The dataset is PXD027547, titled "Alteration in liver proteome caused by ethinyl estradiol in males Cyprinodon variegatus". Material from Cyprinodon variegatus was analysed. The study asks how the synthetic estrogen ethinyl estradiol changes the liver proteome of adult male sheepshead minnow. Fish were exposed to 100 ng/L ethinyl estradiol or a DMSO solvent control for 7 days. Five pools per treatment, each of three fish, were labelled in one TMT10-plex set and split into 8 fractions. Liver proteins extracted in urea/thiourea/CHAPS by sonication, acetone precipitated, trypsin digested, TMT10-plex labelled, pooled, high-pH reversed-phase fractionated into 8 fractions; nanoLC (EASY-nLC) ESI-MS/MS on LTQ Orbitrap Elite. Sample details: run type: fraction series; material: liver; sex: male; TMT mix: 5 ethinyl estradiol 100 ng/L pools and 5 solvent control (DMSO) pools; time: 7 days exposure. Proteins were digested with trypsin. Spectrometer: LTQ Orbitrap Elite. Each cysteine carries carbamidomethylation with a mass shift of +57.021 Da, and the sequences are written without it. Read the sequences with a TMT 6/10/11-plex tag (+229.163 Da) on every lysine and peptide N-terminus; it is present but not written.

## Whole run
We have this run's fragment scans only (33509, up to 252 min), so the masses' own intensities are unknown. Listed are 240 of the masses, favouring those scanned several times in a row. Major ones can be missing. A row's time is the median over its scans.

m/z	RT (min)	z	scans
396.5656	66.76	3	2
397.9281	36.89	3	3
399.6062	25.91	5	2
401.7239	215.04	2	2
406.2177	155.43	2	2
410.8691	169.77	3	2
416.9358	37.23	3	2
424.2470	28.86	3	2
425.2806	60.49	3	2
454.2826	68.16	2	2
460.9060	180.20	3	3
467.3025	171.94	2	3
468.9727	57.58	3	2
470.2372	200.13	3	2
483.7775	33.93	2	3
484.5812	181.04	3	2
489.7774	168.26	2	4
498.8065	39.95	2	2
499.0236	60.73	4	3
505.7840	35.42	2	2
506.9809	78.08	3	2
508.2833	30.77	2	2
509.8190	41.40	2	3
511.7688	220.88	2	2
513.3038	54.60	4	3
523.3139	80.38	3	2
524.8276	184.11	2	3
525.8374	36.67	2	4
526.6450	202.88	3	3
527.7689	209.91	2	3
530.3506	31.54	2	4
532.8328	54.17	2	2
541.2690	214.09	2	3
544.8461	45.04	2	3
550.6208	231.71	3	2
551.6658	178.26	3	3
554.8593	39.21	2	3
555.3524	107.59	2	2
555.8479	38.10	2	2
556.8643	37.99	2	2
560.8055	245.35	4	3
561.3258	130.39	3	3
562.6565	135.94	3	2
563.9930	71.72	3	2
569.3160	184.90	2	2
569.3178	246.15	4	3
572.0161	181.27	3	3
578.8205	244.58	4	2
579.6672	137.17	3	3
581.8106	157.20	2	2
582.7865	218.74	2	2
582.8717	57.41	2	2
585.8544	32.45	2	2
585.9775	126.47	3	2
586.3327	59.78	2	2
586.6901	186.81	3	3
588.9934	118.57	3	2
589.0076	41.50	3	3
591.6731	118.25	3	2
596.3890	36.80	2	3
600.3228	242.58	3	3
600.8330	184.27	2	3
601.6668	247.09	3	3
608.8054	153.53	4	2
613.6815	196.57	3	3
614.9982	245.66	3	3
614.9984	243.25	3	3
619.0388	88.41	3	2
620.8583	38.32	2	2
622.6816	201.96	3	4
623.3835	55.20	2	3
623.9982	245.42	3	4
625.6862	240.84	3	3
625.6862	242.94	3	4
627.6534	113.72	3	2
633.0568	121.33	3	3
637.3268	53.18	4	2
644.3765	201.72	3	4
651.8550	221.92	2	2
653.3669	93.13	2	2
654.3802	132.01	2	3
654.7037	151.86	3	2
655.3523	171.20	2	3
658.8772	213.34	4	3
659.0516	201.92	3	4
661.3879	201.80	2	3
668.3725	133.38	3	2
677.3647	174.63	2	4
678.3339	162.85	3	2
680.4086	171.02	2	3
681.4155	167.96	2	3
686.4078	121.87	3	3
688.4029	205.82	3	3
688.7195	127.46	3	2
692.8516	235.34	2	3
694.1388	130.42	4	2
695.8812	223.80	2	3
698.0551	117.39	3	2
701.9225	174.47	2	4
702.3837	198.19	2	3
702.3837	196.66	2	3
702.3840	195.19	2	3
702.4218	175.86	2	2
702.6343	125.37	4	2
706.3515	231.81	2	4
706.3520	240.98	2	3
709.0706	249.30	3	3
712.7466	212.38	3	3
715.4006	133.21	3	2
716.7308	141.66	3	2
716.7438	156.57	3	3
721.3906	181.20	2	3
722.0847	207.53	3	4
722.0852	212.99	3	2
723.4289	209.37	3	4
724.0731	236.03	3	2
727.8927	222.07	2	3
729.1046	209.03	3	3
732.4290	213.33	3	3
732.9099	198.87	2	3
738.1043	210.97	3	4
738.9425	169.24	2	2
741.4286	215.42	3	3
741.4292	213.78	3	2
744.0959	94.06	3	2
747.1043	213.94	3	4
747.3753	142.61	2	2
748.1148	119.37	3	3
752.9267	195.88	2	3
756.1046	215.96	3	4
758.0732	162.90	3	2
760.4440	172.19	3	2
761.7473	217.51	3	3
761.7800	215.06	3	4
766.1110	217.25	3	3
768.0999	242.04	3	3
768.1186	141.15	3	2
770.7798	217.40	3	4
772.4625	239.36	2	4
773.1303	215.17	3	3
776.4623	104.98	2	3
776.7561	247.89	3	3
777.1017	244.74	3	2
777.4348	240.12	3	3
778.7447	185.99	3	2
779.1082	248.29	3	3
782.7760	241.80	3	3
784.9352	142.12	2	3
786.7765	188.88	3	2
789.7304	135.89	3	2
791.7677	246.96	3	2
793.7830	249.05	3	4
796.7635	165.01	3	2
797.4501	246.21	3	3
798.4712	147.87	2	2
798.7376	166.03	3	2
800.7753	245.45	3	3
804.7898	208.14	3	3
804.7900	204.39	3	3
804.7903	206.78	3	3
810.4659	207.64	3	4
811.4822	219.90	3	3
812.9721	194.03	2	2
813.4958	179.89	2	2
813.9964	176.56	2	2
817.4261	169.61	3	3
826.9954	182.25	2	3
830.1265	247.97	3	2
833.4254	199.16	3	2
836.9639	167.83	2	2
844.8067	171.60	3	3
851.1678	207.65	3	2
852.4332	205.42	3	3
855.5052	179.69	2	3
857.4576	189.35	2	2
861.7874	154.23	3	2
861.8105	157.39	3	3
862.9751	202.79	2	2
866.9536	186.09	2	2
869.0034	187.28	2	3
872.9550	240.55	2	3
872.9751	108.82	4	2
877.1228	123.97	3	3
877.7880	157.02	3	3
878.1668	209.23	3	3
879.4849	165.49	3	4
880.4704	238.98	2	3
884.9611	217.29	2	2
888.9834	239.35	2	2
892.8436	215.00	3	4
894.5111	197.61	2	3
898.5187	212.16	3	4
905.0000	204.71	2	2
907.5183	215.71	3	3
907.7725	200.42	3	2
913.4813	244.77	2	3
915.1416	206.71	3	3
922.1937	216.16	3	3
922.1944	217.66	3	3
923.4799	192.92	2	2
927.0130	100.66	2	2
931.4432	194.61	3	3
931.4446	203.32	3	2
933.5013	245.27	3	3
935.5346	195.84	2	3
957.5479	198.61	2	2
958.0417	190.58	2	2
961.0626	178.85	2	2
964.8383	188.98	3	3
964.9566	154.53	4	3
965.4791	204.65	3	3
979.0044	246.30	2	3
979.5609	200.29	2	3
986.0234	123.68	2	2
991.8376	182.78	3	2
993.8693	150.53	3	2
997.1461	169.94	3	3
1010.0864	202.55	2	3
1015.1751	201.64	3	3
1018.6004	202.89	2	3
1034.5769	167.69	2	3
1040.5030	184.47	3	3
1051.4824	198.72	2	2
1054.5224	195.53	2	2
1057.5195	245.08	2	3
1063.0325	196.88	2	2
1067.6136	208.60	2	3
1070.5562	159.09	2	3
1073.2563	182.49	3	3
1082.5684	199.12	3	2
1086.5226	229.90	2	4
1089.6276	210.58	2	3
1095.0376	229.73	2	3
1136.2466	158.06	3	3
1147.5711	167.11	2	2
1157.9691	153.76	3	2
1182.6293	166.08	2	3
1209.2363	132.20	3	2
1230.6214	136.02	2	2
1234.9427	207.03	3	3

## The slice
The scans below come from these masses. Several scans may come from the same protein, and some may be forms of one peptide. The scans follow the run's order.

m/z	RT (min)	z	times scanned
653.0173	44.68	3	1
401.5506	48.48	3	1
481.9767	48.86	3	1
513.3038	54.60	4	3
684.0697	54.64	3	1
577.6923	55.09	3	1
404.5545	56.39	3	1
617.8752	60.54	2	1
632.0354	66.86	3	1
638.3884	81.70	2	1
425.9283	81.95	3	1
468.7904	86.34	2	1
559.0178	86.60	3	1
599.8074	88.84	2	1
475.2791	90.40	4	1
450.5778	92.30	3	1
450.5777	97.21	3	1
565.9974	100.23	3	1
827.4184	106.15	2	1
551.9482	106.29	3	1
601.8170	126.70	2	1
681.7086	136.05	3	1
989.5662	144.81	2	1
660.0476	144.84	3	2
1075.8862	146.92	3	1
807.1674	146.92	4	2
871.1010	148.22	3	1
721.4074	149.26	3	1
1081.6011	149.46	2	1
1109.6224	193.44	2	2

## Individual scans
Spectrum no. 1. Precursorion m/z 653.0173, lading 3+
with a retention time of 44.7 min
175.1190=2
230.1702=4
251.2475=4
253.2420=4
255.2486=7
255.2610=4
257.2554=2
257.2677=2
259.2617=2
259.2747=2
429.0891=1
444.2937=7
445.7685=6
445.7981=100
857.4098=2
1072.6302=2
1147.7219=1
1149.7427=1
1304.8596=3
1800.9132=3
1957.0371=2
Peak labels: 175.1190 (y(1) +R) | 857.4098 (y(9)) | 1957.0371 (p) | 230.1702 (cleaved tag)
Top hit: AQCGPKPAGSTGPDR (about even)

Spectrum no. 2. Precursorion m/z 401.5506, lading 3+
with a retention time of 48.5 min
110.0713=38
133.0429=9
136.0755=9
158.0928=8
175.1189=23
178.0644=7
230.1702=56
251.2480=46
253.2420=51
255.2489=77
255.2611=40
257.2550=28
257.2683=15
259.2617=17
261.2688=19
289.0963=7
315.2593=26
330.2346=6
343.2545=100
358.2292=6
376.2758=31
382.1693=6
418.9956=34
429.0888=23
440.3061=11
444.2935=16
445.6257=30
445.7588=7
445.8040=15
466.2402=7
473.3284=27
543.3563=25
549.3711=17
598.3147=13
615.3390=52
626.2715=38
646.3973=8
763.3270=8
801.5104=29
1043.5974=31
Peak labels: 175.1189 (y(1) +R) | 466.2402 (y(3) +QY) | 626.2715 (y(4) +C) | 763.3270 (y(5) +H) | 382.1693 (y(5)²⁺) | 343.2545 (b(1) +L) | 440.3061 (b(2) +P) | 158.0928 (y(1)-NH3) | 315.2593 (a(1)) | 549.3711 (a(3)) | 110.0713 (H immonium) | 133.0429 (C(cam) immonium) | 136.0755 (Y immonium) | 230.1702 (cleaved tag)
Top hit: LPHCQYR (almost certain)

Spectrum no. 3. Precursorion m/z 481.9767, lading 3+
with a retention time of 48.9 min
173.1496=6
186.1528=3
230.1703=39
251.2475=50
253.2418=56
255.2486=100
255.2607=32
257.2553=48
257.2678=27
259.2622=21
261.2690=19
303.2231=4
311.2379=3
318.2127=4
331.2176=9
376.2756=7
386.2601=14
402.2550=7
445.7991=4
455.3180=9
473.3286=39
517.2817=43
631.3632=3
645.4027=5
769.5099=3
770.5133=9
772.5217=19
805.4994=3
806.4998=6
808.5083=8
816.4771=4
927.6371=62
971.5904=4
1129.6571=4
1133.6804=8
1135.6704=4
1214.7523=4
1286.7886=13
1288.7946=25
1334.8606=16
Peak labels: 376.2756 (y(1) +K) | 473.3286 (y(2) +P) | 927.6371 (y(4) +PK) | 331.2176 (b(1) +T) | 402.2550 (b(2) +A) | 517.2817 (b(3) +D) | 971.5904 (b(5) +PK) | 455.3180 (y(2)-H2O) | 303.2231 (a(1)) | 230.1703 (cleaved tag)
Top hit: TADPKPK (almost certain)

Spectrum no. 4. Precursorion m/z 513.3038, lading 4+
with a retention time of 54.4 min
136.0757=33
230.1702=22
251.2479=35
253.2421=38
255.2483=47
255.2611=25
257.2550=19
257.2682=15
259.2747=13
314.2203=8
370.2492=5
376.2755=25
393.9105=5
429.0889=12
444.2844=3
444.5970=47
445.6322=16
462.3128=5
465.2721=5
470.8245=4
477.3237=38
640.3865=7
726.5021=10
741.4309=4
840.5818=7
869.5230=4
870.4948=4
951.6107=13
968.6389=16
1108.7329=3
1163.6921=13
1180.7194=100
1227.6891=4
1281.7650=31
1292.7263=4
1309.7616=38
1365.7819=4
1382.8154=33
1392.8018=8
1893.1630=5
Peak labels: 376.2755 (y(1) +K) | 477.3237 (y(2) +T) | 640.3865 (y(3) +Y) | 741.4309 (y(4) +T) | 840.5818 (b(3) +RKP) | 968.6389 (b(4) +Q) | 1180.7194 (b(6) +PD) | 1309.7616 (b(7) +E) | 726.5021 (b(2)-NH3) | 951.6107 (b(4)-NH3) | 1163.6921 (b(6)-NH3) | 1292.7263 (b(7)-NH3) | 1392.8018 (b(8)-H2O) | 1281.7650 (a(7)) | 136.0757 (Y immonium) | 230.1702 (cleaved tag)
Top hit: RKPQPDETYTK (almost certain)

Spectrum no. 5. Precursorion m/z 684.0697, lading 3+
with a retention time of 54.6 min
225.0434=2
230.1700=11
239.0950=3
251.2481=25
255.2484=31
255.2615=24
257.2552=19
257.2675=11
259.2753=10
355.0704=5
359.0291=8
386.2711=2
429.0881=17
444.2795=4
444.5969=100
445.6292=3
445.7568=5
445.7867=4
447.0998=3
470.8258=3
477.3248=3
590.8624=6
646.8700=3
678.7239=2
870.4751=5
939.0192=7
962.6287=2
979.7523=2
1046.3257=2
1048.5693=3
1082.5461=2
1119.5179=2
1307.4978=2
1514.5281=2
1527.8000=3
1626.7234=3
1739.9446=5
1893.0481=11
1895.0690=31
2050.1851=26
Peak labels: 477.3248 (y(2) +TK) | 870.4751 (y(5) +ETY) | 1082.5461 (y(7) +PD) | 386.2711 (b(1) +R) | 590.8624 (b(6)²⁺) | 646.8700 (b(7)-NH3²⁺) | 2050.1851 (p) | 230.1700 (cleaved tag)
Top hit: RKPQPDETYTK (highly likely)

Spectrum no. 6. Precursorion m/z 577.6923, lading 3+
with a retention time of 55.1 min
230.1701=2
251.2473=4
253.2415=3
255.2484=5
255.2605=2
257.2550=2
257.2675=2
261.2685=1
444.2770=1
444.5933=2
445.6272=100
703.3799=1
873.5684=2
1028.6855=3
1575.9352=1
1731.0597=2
Peak labels: 1028.6855 (y(5)) | 703.3799 (b(5)) | 1731.0597 (p) | 230.1701 (cleaved tag)
Top hit: TAATEPPTKK (about even)

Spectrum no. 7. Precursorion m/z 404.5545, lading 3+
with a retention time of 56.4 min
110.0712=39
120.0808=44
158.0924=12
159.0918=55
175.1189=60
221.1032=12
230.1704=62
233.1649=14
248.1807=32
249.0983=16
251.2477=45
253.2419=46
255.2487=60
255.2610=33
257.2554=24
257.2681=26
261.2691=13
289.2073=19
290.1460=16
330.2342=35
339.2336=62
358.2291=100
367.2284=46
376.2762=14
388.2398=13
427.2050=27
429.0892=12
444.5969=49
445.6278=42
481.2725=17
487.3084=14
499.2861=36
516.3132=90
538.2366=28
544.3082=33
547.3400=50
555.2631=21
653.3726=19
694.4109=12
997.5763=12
Peak labels: 175.1189 (y(1) +R) | 290.1460 (y(2) +D) | 427.2050 (y(3) +H) | 555.2631 (y(4) +Q) | 358.2291 (b(1) +Q) | 544.3082 (b(2) +W) | 158.0924 (y(1)-NH3) | 538.2366 (y(4)-NH3) | 330.2342 (a(1)) | 516.3132 (a(2)) | 110.0712 (H immonium) | 159.0918 (W immonium) | 230.1704 (cleaved tag)
Top hit: QWLQHDR (almost certain)

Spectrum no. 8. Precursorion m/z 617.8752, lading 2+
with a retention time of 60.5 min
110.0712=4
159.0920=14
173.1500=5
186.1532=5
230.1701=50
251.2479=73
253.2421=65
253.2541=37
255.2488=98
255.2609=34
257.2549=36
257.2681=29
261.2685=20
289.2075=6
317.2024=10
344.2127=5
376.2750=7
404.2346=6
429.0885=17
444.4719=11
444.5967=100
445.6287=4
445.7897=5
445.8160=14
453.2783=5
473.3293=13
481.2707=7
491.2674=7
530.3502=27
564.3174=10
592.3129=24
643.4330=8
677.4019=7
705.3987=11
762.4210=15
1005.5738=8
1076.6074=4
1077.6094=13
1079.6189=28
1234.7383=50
Peak labels: 376.2750 (y(1) +K) | 473.3293 (y(2) +P) | 530.3502 (y(3) +G) | 643.4330 (y(4) +L) | 317.2024 (b(1) +S) | 404.2346 (b(2) +S) | 491.2674 (b(3) +S) | 592.3129 (b(4) +T) | 705.3987 (b(5) +L) | 762.4210 (b(6) +G) | 289.2075 (a(1)) | 564.3174 (a(4)) | 677.4019 (a(5)) | 1234.7383 (p) | 230.1701 (cleaved tag)
Top hit: SSSTLGPK (almost certain)

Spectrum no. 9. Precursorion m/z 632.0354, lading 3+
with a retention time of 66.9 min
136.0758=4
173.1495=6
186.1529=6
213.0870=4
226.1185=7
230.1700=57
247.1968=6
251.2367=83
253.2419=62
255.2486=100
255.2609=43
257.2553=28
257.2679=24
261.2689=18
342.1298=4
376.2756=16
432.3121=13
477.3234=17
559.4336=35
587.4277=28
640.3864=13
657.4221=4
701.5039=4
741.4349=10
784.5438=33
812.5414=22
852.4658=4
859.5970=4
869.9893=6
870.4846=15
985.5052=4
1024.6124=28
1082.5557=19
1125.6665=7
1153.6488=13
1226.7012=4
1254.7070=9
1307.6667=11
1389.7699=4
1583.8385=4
Against scan 4, this peptide measures about 156.10 Da lighter. Recurring here: scan 4's y(1), y(2), y(3) and y(4). Shifted by that mass: that scan's b(4) to 812.5414 (b(3) here), b(6) to 1024.6124 (b(5) here).
Peak labels: 376.2756 (y(1) +K) | 477.3234 (y(2) +T) | 640.3864 (y(3) +Y) | 741.4349 (y(4) +T) | 870.4846 (y(5) +E) | 985.5052 (y(6) +D) | 1082.5557 (y(7) +P) | 1307.6667 (y(9) +PQ) | 587.4277 (b(1) +K) | 812.5414 (b(3) +PQ) | 1024.6124 (b(5) +PD) | 1254.7070 (b(7) +ET) | 852.4658 (y(5)-H2O) | 559.4336 (a(1)) | 784.5438 (a(3)) | 342.1298 (int(PDE)) | 136.0758 (Y immonium) | 230.1700 (cleaved tag)
Top hit: KPQPDETYTK (almost certain)

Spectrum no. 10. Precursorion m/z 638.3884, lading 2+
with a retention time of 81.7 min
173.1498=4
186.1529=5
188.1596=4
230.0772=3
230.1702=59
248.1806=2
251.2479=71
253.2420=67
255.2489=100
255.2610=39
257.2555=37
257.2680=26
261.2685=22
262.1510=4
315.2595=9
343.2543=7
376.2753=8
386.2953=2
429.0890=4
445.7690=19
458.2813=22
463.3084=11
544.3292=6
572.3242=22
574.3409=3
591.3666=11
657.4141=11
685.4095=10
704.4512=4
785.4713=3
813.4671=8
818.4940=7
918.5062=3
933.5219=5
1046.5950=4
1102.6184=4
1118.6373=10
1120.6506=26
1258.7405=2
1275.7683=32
Peak labels: 376.2753 (y(1) +K) | 463.3084 (y(2) +S) | 591.3666 (y(3) +Q) | 704.4512 (y(4) +I) | 818.4940 (y(5) +N) | 933.5219 (y(6) +D) | 343.2543 (b(1) +L) | 458.2813 (b(2) +D) | 572.3242 (b(3) +N) | 685.4095 (b(4) +I) | 813.4671 (b(5) +Q) | 574.3409 (y(3)-NH3) | 315.2595 (a(1)) | 544.3292 (a(3)) | 657.4141 (a(4)) | 785.4713 (a(5)) | 1275.7683 (p) | 230.1702 (cleaved tag)
Top hit: LDNIQSK (almost certain)

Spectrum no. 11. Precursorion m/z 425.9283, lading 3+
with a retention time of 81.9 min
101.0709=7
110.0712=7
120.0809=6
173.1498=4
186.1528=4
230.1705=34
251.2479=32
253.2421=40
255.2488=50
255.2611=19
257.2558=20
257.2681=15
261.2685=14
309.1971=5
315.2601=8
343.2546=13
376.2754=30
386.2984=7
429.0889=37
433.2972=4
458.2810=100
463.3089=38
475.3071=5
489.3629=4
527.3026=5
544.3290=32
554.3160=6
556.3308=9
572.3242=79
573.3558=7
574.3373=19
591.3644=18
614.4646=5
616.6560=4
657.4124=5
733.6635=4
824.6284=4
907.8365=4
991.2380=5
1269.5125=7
Same neutral mass as scan 10, at another charge and at about the same time. Shared peaks include scan 10's b(1), b(2), b(3), y(1), y(2) and y(3).
Peak labels: 376.2754 (y(1) +K) | 463.3089 (y(2) +S) | 591.3644 (y(3) +Q) | 343.2546 (b(1) +L) | 458.2810 (b(2) +D) | 572.3242 (b(3) +N) | 573.3558 (y(3)-H2O) | 574.3373 (y(3)-NH3) | 554.3160 (b(3)-H2O) | 315.2601 (a(1)) | 544.3290 (a(3)) | 101.0709 (Q immonium) | 230.1705 (cleaved tag)
Top hit: LDNIQSK (almost certain)

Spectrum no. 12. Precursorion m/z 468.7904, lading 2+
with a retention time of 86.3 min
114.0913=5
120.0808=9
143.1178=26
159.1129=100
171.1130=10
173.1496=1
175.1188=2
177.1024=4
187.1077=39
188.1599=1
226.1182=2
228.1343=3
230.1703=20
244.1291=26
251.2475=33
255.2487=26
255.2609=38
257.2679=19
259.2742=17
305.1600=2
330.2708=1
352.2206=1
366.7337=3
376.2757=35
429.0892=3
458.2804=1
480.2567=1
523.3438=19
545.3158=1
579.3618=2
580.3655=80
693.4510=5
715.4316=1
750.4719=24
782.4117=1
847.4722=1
Peak labels: no ion series assigned
Top hit: none found

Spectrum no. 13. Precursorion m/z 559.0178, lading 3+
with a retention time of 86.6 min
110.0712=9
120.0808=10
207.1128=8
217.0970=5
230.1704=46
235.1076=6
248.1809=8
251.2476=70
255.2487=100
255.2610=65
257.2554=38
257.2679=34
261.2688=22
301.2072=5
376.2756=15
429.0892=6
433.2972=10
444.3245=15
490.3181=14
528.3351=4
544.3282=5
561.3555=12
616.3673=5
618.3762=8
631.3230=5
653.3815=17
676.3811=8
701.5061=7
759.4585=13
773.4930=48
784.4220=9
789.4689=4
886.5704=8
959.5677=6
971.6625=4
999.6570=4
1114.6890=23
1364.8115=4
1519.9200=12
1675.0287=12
Peak labels: 376.2756 (y(1) +K) | 433.2972 (y(2) +G) | 561.3555 (y(3) +Q) | 676.3811 (y(4) +D) | 789.4689 (y(5) +L) | 301.2072 (b(1) +A) | 773.4930 (b(3) +KD) | 886.5704 (b(4) +L) | 999.6570 (b(5) +L) | 1114.6890 (b(6) +D) | 544.3282 (y(3)-NH3) | 971.6625 (a(5)) | 1675.0287 (p) | 230.1704 (cleaved tag)
Top hit: AKDLLDQGK (almost certain)

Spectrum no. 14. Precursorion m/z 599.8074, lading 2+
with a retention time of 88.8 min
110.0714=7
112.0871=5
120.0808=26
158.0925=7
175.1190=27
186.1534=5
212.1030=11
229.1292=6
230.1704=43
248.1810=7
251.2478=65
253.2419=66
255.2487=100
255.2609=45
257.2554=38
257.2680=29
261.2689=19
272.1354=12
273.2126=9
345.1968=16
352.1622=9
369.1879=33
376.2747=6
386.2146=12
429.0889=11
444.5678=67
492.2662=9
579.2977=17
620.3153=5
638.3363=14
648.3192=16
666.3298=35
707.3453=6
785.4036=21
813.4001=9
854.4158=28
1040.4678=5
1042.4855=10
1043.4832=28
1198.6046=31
Peak labels: 175.1190 (y(1) +R) | 386.2146 (y(3) +PN) | 620.3153 (y(5) +SF) | 707.3453 (y(6) +S) | 854.4158 (y(7) +F) | 345.1968 (b(1) +D) | 492.2662 (b(2) +F) | 579.2977 (b(3) +S) | 666.3298 (b(4) +S) | 813.4001 (b(5) +F) | 158.0925 (y(1)-NH3) | 272.1354 (y(2)-NH3) | 369.1879 (y(3)-NH3) | 648.3192 (b(4)-H2O) | 638.3363 (a(4)) | 785.4036 (a(5)) | 1198.6046 (p) | 112.0871 (R-NH3 immonium) | 120.0808 (F immonium) | 230.1704 (cleaved tag)
Top hit: DFSSFPNR (almost certain)

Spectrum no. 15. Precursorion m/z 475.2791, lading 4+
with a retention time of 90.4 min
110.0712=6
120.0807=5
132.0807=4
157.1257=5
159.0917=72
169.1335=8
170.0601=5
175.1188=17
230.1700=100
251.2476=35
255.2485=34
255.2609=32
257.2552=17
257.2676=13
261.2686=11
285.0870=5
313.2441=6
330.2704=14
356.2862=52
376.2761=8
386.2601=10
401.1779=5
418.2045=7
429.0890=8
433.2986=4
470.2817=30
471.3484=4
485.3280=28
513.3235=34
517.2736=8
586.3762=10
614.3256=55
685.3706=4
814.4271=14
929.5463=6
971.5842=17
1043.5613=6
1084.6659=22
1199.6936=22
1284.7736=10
Peak labels: no ion series assigned
Top hit: none found

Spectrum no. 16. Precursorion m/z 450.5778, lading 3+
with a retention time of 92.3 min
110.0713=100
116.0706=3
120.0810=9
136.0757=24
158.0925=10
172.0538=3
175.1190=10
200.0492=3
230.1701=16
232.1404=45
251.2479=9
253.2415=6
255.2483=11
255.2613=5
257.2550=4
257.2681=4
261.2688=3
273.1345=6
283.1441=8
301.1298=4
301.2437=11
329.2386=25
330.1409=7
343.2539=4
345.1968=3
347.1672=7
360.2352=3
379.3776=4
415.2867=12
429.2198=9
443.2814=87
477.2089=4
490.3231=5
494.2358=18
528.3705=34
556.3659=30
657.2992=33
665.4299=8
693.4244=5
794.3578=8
Peak labels: 175.1190 (y(1) +R) | 232.1404 (y(2) +G) | 347.1672 (y(3) +N[Deamidated]) | 494.2358 (y(4) +F) | 657.2992 (y(5) +Y) | 794.3578 (y(6) +H) | 329.2386 (b(1) +V) | 443.2814 (b(2) +N) | 556.3659 (b(3) +L) | 693.4244 (b(4) +H) | 158.0925 (y(1)-NH3) | 330.1409 (y(3)-NH3) | 477.2089 (y(4)-NH3) | 301.2437 (a(1)) | 415.2867 (a(2)) | 528.3705 (a(3)) | 665.4299 (a(4)) | 273.1345 (int(HY-CO)) | 301.1298 (int(HY)) | 110.0713 (H immonium) | 120.0810 (F immonium) | 136.0757 (Y immonium) | 230.1701 (cleaved tag)
Top hit: VNLHYFN[Deamidated]GR (almost certain)

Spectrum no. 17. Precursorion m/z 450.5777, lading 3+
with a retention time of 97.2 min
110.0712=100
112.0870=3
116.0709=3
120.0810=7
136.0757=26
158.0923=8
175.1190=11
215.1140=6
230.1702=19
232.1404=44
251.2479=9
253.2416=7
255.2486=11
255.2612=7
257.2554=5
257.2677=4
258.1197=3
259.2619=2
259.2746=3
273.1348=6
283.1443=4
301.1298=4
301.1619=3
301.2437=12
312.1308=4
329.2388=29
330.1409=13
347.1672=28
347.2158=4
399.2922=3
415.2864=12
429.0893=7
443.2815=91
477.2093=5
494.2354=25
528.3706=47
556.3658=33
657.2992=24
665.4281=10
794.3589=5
The same precursor as scan 16, but 5 min later. The peaks in common include that scan's b(2), b(3), y(1), y(2), y(3), y(4), y(5) and y(6).
Peak labels: 175.1190 (y(1) +R) | 232.1404 (y(2) +G) | 347.1672 (y(3) +N[Deamidated]) | 494.2354 (y(4) +F) | 657.2992 (y(5) +Y) | 794.3589 (y(6) +H) | 329.2388 (b(1) +V) | 443.2815 (b(2) +N) | 556.3658 (b(3) +L) | 347.2158 (b(4)²⁺ +H) | 158.0923 (y(1)-NH3) | 215.1140 (y(2)-NH3) | 330.1409 (y(3)-NH3) | 477.2093 (y(4)-NH3) | 301.2437 (a(1)) | 415.2864 (a(2)) | 528.3706 (a(3)) | 273.1348 (int(HY-CO)) | 301.1298 (int(HY)) | 110.0712 (H immonium) | 112.0870 (R-NH3 immonium) | 120.0810 (F immonium) | 136.0757 (Y immonium) | 230.1702 (cleaved tag)
Top hit: VNLHYFN[Deamidated]GR (almost certain)

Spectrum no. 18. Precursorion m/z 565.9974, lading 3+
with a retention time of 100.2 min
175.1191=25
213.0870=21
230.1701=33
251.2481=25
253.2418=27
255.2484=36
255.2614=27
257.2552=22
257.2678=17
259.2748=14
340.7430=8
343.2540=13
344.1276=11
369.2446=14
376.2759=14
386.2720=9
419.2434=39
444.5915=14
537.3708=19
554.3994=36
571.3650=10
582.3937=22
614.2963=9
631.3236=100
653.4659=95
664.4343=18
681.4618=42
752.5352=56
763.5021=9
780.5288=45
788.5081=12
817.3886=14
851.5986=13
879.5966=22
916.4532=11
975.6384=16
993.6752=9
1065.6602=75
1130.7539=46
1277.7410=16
Peak labels: 175.1191 (y(1) +R) | 419.2434 (y(3) +ML) | 631.3236 (y(5) +PD) | 817.3886 (y(7) +AD) | 916.4532 (y(8) +V) | 386.2720 (b(1) +R) | 582.3937 (b(3) +PV) | 681.4618 (b(4) +V) | 780.5288 (b(5) +V) | 879.5966 (b(6) +V) | 1065.6602 (b(8) +AD) | 1277.7410 (b(10) +PD) | 614.2963 (y(5)-NH3) | 664.4343 (b(4)-NH3) | 763.5021 (b(5)-NH3) | 554.3994 (a(3)) | 653.4659 (a(4)) | 752.5352 (a(5)) | 851.5986 (a(6)) | 213.0870 (int(DP)) | 344.1276 (int(PDM)) | 230.1701 (cleaved tag)
Top hit: RPVVVVADPDMLR (almost certain)

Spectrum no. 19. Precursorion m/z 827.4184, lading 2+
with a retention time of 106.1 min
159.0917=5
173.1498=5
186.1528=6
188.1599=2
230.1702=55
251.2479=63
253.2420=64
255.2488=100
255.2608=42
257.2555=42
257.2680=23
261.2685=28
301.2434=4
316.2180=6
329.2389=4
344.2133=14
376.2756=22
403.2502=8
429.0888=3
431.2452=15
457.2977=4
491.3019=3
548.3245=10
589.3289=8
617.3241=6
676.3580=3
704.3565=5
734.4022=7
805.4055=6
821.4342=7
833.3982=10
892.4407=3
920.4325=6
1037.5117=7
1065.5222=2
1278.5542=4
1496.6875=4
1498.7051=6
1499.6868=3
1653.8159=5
Peak labels: 376.2756 (y(1) +K) | 491.3019 (y(2) +D) | 548.3245 (y(3) +G) | 734.4022 (y(4) +W) | 821.4342 (y(5) +S) | 1037.5117 (y(7) +SE) | 344.2133 (b(1) +N) | 431.2452 (b(2) +S) | 617.3241 (b(3) +W) | 704.3565 (b(4) +S) | 833.3982 (b(5) +E) | 920.4325 (b(6) +S) | 1278.5542 (b(9) +WGD) | 316.2180 (a(1)) | 403.2502 (a(2)) | 589.3289 (a(3)) | 676.3580 (a(4)) | 805.4055 (a(5)) | 892.4407 (a(6)) | 1653.8159 (p) | 159.0917 (W immonium) | 230.1702 (cleaved tag)
Top hit: NSWSESWGDK (almost certain)

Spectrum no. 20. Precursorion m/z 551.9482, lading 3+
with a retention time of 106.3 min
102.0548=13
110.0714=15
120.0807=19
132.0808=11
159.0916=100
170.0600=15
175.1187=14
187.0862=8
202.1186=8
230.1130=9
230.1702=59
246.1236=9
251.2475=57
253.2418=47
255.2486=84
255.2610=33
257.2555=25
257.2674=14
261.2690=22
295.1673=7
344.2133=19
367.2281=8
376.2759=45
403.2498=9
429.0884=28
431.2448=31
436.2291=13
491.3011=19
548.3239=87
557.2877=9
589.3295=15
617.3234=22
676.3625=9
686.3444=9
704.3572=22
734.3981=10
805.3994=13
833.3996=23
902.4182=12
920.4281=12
Same neutral mass as scan 19, in a different charge state and at about the same time. Shared peaks include that scan's b(3), b(4), b(5), b(6), y(1), y(2), y(3) and y(4).
Peak labels: 376.2759 (y(1) +K) | 491.3011 (y(2) +D) | 548.3239 (y(3) +G) | 734.3981 (y(4) +W) | 344.2133 (b(1) +N) | 431.2448 (b(2) +S) | 617.3234 (b(3) +W) | 704.3572 (b(4) +S) | 833.3996 (b(5) +E) | 920.4281 (b(6) +S) | 686.3444 (b(4)-H2O) | 902.4182 (b(6)-H2O) | 403.2498 (a(2)) | 589.3295 (a(3)) | 676.3625 (a(4)) | 805.3994 (a(5)) | 102.0548 (E immonium) | 159.0916 (W immonium) | 230.1702 (cleaved tag)
Top hit: NSWSESWGDK (almost certain)

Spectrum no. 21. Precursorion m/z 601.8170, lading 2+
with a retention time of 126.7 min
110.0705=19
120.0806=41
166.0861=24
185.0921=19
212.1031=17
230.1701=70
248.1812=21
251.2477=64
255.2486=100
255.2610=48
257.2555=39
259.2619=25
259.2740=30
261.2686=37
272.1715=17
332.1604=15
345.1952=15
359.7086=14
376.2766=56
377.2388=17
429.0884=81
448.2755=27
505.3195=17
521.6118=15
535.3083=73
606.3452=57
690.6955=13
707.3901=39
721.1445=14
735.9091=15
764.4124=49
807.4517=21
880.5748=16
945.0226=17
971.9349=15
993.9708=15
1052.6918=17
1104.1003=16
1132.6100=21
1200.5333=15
Peak labels: 166.0861 (y(1) +F) | 377.2388 (b(1) +F) | 448.2755 (b(2) +A) | 535.3083 (b(3) +S) | 606.3452 (b(4) +A) | 707.3901 (b(5) +T) | 764.4124 (b(6) +G) | 120.0806 (F immonium) | 230.1701 (cleaved tag)
Top hit: FASATGATTF (almost certain)

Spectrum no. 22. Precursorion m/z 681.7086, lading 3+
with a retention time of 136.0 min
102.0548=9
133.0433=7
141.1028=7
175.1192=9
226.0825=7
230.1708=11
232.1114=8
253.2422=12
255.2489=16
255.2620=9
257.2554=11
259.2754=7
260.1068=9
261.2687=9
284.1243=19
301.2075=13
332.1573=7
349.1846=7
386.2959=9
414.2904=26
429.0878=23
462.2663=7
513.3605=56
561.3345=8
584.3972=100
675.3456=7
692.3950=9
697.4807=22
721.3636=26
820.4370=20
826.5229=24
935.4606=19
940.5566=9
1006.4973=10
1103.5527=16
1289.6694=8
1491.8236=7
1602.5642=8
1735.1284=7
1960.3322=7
Peak labels: 175.1192 (y(1) +R) | 349.1846 (y(3) +SS) | 462.2663 (y(4) +I) | 561.3345 (y(5) +V) | 721.3636 (y(6) +C) | 820.4370 (y(7) +V) | 935.4606 (y(8) +D) | 1006.4973 (y(9) +A) | 1103.5527 (y(10) +P) | 301.2075 (b(1) +A) | 414.2904 (b(2) +I) | 513.3605 (b(3) +V) | 584.3972 (b(4) +A) | 697.4807 (b(5) +I) | 826.5229 (b(6) +E) | 940.5566 (b(7) +N) | 332.1573 (y(3)-NH3) | 386.2959 (a(2)) | 232.1114 (int(VC-CO)) | 260.1068 (int(VC)) | 284.1243 (int(PAD)) | 102.0548 (E immonium) | 133.0433 (C(cam) immonium) | 230.1708 (cleaved tag)
Top hit: AIVAIENPADVCVISSR (almost certain)

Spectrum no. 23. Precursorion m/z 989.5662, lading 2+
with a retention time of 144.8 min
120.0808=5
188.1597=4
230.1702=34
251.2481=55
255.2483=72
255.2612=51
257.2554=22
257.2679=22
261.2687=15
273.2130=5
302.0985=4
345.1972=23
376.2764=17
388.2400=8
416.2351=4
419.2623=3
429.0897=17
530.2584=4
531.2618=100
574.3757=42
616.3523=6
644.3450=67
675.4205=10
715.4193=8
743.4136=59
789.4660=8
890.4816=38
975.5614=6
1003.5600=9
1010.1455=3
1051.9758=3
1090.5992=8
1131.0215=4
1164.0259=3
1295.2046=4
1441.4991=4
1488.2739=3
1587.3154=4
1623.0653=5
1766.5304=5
Peak labels: 376.2764 (y(1) +K) | 574.3757 (y(3) +PT) | 675.4205 (y(4) +T) | 789.4660 (y(5) +N) | 975.5614 (y(7) +SV) | 345.1972 (b(1) +D) | 416.2351 (b(2) +A) | 531.2618 (b(3) +D) | 644.3450 (b(4) +L) | 743.4136 (b(5) +V) | 890.4816 (b(6) +F) | 1003.5600 (b(7) +I) | 1090.5992 (b(8) +S) | 388.2400 (a(2)) | 616.3523 (a(4)) | 715.4193 (a(5)) | 120.0808 (F immonium) | 230.1702 (cleaved tag)
Top hit: DADLVFISVNTPTK (almost certain)

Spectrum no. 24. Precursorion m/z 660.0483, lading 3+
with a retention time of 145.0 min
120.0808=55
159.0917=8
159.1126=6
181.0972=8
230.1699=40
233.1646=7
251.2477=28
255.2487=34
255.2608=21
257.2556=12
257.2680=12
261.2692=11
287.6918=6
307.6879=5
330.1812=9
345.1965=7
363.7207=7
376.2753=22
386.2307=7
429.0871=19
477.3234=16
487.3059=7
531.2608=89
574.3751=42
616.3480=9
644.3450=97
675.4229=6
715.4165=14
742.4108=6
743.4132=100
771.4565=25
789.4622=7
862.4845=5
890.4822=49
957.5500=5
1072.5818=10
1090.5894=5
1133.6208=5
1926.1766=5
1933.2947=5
Same neutral mass as scan 23, at another charge and at about the same time. The peaks in common include scan 23's b(4), b(5), b(6), b(8), y(1), y(3), y(4) and y(5).
Peak labels: 376.2753 (y(1) +K) | 477.3234 (y(2) +T) | 574.3751 (y(3) +P) | 287.6918 (y(3)²⁺) | 675.4229 (y(4) +T) | 789.4622 (y(5) +N) | 345.1965 (b(1) +D) | 531.2608 (b(3) +AD) | 644.3450 (b(4) +L) | 743.4132 (b(5) +V) | 890.4822 (b(6) +F) | 1090.5894 (b(8) +IS) | 771.4565 (y(5)-H2O) | 386.2307 (y(5)-H2O²⁺) | 957.5500 (y(7)-H2O) | 1072.5818 (b(8)-H2O) | 616.3480 (a(4)) | 715.4165 (a(5)) | 862.4845 (a(6)) | 120.0808 (F immonium) | 230.1699 (cleaved tag)
Top hit: DADLVFISVNTPTK (almost certain)

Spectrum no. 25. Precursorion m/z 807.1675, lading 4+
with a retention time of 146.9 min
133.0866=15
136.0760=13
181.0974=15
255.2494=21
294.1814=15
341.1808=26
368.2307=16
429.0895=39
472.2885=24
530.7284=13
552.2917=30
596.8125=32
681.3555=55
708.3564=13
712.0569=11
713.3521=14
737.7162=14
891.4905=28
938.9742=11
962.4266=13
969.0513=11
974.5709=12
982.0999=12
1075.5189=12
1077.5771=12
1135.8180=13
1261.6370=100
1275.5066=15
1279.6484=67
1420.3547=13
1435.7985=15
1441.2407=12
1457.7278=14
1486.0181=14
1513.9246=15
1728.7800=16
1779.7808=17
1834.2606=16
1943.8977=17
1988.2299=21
Peak labels: 472.2885 (y(4)) | 962.4266 (y(8)) | 1075.5189 (y(9) +L) | 1457.7278 (y(13)) | 681.3555 (b(4)) | 341.1808 (b(4)²⁺) | 891.4905 (b(6) +PL) | 596.8125 (b(9)²⁺ +TEA) | 1279.6484 (b(10) +S) | 368.2307 (y(3)-NH3) | 552.2917 (b(8)-H2O²⁺) | 1261.6370 (b(10)-H2O) | 713.3521 (b(11)-NH3²⁺) | 136.0760 (Y immonium)
Top hit: ADHQPLTEASYVNIPTIALCNTDSPLR (highly likely)

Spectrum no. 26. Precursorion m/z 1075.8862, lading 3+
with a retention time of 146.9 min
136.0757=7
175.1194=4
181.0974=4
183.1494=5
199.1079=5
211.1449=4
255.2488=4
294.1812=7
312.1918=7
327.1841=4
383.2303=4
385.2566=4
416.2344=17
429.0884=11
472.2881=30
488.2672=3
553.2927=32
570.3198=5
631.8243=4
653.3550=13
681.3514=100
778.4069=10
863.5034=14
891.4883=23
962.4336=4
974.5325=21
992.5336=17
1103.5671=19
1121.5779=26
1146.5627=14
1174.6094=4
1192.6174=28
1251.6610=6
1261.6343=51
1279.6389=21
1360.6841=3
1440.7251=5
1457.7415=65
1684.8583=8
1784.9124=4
Same neutral mass as scan 25, at another charge and at about the same time. The peaks in common include scan 25's b(4), b(6), b(10), y(4), y(8) and y(13).
Peak labels: 175.1194 (y(1) +R) | 385.2566 (y(3) +PL) | 472.2881 (y(4) +S) | 962.4336 (y(8)) | 1146.5627 (y(10) +AL) | 1360.6841 (y(12) +TI) | 1457.7415 (y(13) +P) | 1684.8583 (y(15) +NI) | 416.2344 (b(2) +AD) | 553.2927 (b(3) +H) | 681.3514 (b(4) +Q) | 778.4069 (b(5) +P) | 891.4883 (b(6) +L) | 992.5336 (b(7) +T) | 1121.5779 (b(8) +E) | 1192.6174 (b(9) +A) | 1279.6389 (b(10) +S) | 1440.7251 (y(13)-NH3) | 974.5325 (b(7)-H2O) | 1103.5671 (b(8)-H2O) | 1174.6094 (b(9)-H2O) | 1261.6343 (b(10)-H2O) | 653.3550 (a(4)) | 1251.6610 (a(10)) | 181.0974 (int(PT-H2O)) | 183.1494 (int(PL-CO)) | 199.1079 (int(PT)) | 211.1449 (int(PL)) | 294.1812 (int(PLT-H2O)) | 312.1918 (int(PLT)) | 383.2303 (int(PTIA)) | 136.0757 (Y immonium)
Top hit: ADHQPLTEASYVNIPTIALCNTDSPLR (almost certain)

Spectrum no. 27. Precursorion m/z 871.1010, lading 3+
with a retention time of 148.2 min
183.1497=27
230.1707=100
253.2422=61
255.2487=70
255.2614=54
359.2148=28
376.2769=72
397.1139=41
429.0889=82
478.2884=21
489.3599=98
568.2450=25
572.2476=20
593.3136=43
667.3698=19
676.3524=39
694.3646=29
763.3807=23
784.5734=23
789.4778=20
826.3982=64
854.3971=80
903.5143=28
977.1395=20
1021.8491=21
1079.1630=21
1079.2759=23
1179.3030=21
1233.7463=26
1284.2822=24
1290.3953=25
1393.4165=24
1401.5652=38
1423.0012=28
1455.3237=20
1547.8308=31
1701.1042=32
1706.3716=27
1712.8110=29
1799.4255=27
Peak labels: 376.2769 (y(1) +K) | 489.3599 (y(2) +L) | 789.4778 (y(4) +NW) | 903.5143 (y(5) +N) | 359.2148 (b(1) +E) | 593.3136 (b(3) +FS) | 694.3646 (b(4) +T) | 854.3971 (b(5) +C) | 676.3524 (b(4)-H2O) | 478.2884 (a(2)) | 826.3982 (a(5)) | 230.1707 (cleaved tag)
Top hit: EFSTCPLNSNDDVNNWLK (highly likely)

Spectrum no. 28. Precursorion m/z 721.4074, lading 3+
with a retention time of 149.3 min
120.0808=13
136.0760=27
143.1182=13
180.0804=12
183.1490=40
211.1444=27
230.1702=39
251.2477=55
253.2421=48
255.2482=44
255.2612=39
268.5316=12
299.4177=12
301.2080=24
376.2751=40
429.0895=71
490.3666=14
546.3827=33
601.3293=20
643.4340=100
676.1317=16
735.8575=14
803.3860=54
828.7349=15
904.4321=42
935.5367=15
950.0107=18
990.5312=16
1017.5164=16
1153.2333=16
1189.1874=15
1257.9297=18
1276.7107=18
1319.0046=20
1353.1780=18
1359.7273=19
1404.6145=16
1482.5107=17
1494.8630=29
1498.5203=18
Peak labels: 376.2751 (y(1) +K) | 546.3827 (y(3) +GL) | 643.4340 (y(4) +P) | 935.5367 (y(6) +YE) | 301.2080 (b(1) +A) | 601.3293 (b(3) +WN) | 803.3860 (b(5) +SD) | 904.4321 (b(6) +T) | 1017.5164 (b(7) +L) | 136.0760 (Y immonium) | 230.1702 (cleaved tag)
Top hit: AWNSDTLPIYEPGLK (highly likely)

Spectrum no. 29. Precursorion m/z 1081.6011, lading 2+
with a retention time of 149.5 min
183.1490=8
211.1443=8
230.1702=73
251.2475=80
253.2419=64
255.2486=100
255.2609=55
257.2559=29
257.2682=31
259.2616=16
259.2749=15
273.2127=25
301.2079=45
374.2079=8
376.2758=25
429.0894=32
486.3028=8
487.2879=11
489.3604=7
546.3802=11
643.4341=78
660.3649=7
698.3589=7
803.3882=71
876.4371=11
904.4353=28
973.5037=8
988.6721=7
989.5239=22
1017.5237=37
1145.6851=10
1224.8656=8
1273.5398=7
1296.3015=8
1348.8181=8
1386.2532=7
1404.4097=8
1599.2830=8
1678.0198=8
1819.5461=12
The same neutral mass as scan 28, in a different charge state and at about the same time. The peaks in common include scan 28's b(1), b(5), b(6), b(7), y(1), y(3) and y(4).
Peak labels: 376.2758 (y(1) +K) | 489.3604 (y(2) +L) | 546.3802 (y(3) +G) | 643.4341 (y(4) +P) | 1145.6851 (y(8)) | 301.2079 (b(1) +A) | 487.2879 (b(2) +W) | 803.3882 (b(5) +NSD) | 904.4353 (b(6) +T) | 1017.5237 (b(7) +L) | 273.2127 (a(1)) | 876.4371 (a(6)) | 989.5239 (a(7)) | 374.2079 (int(PIY)) | 230.1702 (cleaved tag)
Top hit: AWNSDTLPIYEPGLK (almost certain)

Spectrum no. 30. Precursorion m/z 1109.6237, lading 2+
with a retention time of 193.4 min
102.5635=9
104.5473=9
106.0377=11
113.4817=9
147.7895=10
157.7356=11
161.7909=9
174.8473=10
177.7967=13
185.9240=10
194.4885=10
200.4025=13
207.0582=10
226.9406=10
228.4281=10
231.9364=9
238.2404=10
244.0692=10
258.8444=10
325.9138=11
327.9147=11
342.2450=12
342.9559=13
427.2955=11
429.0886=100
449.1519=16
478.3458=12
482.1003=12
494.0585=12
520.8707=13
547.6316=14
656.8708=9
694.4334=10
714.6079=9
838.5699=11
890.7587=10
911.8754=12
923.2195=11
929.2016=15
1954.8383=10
Peak labels: no ion series assigned
Top hit: unknown

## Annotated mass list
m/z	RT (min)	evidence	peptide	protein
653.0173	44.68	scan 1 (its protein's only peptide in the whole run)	AQCGPKPAGSTGPDR (uncertain)	Tetraspanin (A0A3Q2CAV8), if the peptide is right (rests on one peptide)
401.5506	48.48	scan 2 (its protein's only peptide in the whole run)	LPHCQYR	Ribonuclease A-domain domain-containing protein (A0A3Q2DVA6) (rests on one peptide)
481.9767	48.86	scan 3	TADPKPK	Glutathione S-transferase (A0A3Q2GP25)
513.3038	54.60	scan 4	RKPQPDETYTK	Glutathione S-transferase (A0A3Q2GP25)
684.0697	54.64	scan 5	RKPQPDETYTK	Glutathione S-transferase (A0A3Q2GP25)
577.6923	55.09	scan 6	TAATEPPTKK (uncertain)	UDP-glucose 6-dehydrogenase (A0A3Q2DVF3), if the peptide is right
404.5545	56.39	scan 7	QWLQHDR	Phosphoglucomutase 2 (A0A3Q2G2J3)
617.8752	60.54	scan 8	SSSTLGPK	Thromboxane-A synthase (A0A3Q2CI12)
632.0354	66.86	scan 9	KPQPDETYTK	Glutathione S-transferase (A0A3Q2GP25)
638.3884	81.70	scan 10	LDNIQSK	Glutathione S-transferase (A0A3Q2GP25)
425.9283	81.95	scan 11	LDNIQSK	Glutathione S-transferase (A0A3Q2GP25)
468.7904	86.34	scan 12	no label	-
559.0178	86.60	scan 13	AKDLLDQGK	Phosphoglucomutase 2 (A0A3Q2G2J3)
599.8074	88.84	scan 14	DFSSFPNR	Thromboxane-A synthase (A0A3Q2CI12)
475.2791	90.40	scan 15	no label	-
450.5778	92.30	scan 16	VNLHYFN[Deamidated]GR	Glutathione S-transferase (A0A3Q2GP25)
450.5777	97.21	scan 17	VNLHYFN[Deamidated]GR	Glutathione S-transferase (A0A3Q2GP25)
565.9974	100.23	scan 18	RPVVVVADPDMLR	Thromboxane-A synthase (A0A3Q2CI12)
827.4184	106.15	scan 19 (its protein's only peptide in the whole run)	NSWSESWGDK	Zgc:174153 (A0A3Q2E593) (rests on one peptide)
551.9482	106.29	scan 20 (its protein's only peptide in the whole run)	NSWSESWGDK	Zgc:174153 (A0A3Q2E593) (rests on one peptide)
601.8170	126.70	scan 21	FASATGATTF	RPSA
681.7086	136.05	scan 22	AIVAIENPADVCVISSR	RPSA
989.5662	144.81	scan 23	DADLVFISVNTPTK	UDP-glucose 6-dehydrogenase (A0A3Q2DVF3)
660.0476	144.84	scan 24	DADLVFISVNTPTK	UDP-glucose 6-dehydrogenase (A0A3Q2DVF3)
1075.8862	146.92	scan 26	ADHQPLTEASYVNIPTIALCNTDSPLR	RPSA
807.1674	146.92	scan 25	ADHQPLTEASYVNIPTIALCNTDSPLR	RPSA
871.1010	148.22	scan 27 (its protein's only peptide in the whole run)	EFSTCPLNSNDDVNNWLK	Chromosome 11 open reading frame 54 (A0A3Q2CDL4) (rests on one peptide)
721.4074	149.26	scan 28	AWNSDTLPIYEPGLK	UDP-glucose 6-dehydrogenase (A0A3Q2DVF3)
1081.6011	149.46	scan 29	AWNSDTLPIYEPGLK	UDP-glucose 6-dehydrogenase (A0A3Q2DVF3)
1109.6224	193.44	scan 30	no label	-

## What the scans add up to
- Scans 3, 4, 5, 9, 10, 11, 16 and 17: 5 peptides of Glutathione S-transferase (A0A3Q2GP25). These scans cover residues 5-13, 112-125 and 200-210 of its 222 residues.
- Scans 7 and 13: 2 peptides of Phosphoglucomutase 2 (A0A3Q2G2J3). These scans cover residues 19-25 and 407-415 of its 611 residues.
- Scans 8, 14 and 18: 3 peptides of Thromboxane-A synthase (A0A3Q2CI12). These scans cover residues 89-101, 107-114 and 530-537 of its 560 residues.
- Scans 21, 22, 25 and 26: 3 peptides of Small ribosomal subunit protein uS2 (RPSA, A0A3Q2CKS0). These scans cover residues 64-80, 90-99 and 129-155 of its 309 residues.
- Scans 23, 24, 28 and 29: 2 peptides of UDP-glucose 6-dehydrogenase (A0A3Q2DVF3). These scans cover residues 44-58 and 81-94 of its 496 residues. Scan 6 may belong here too.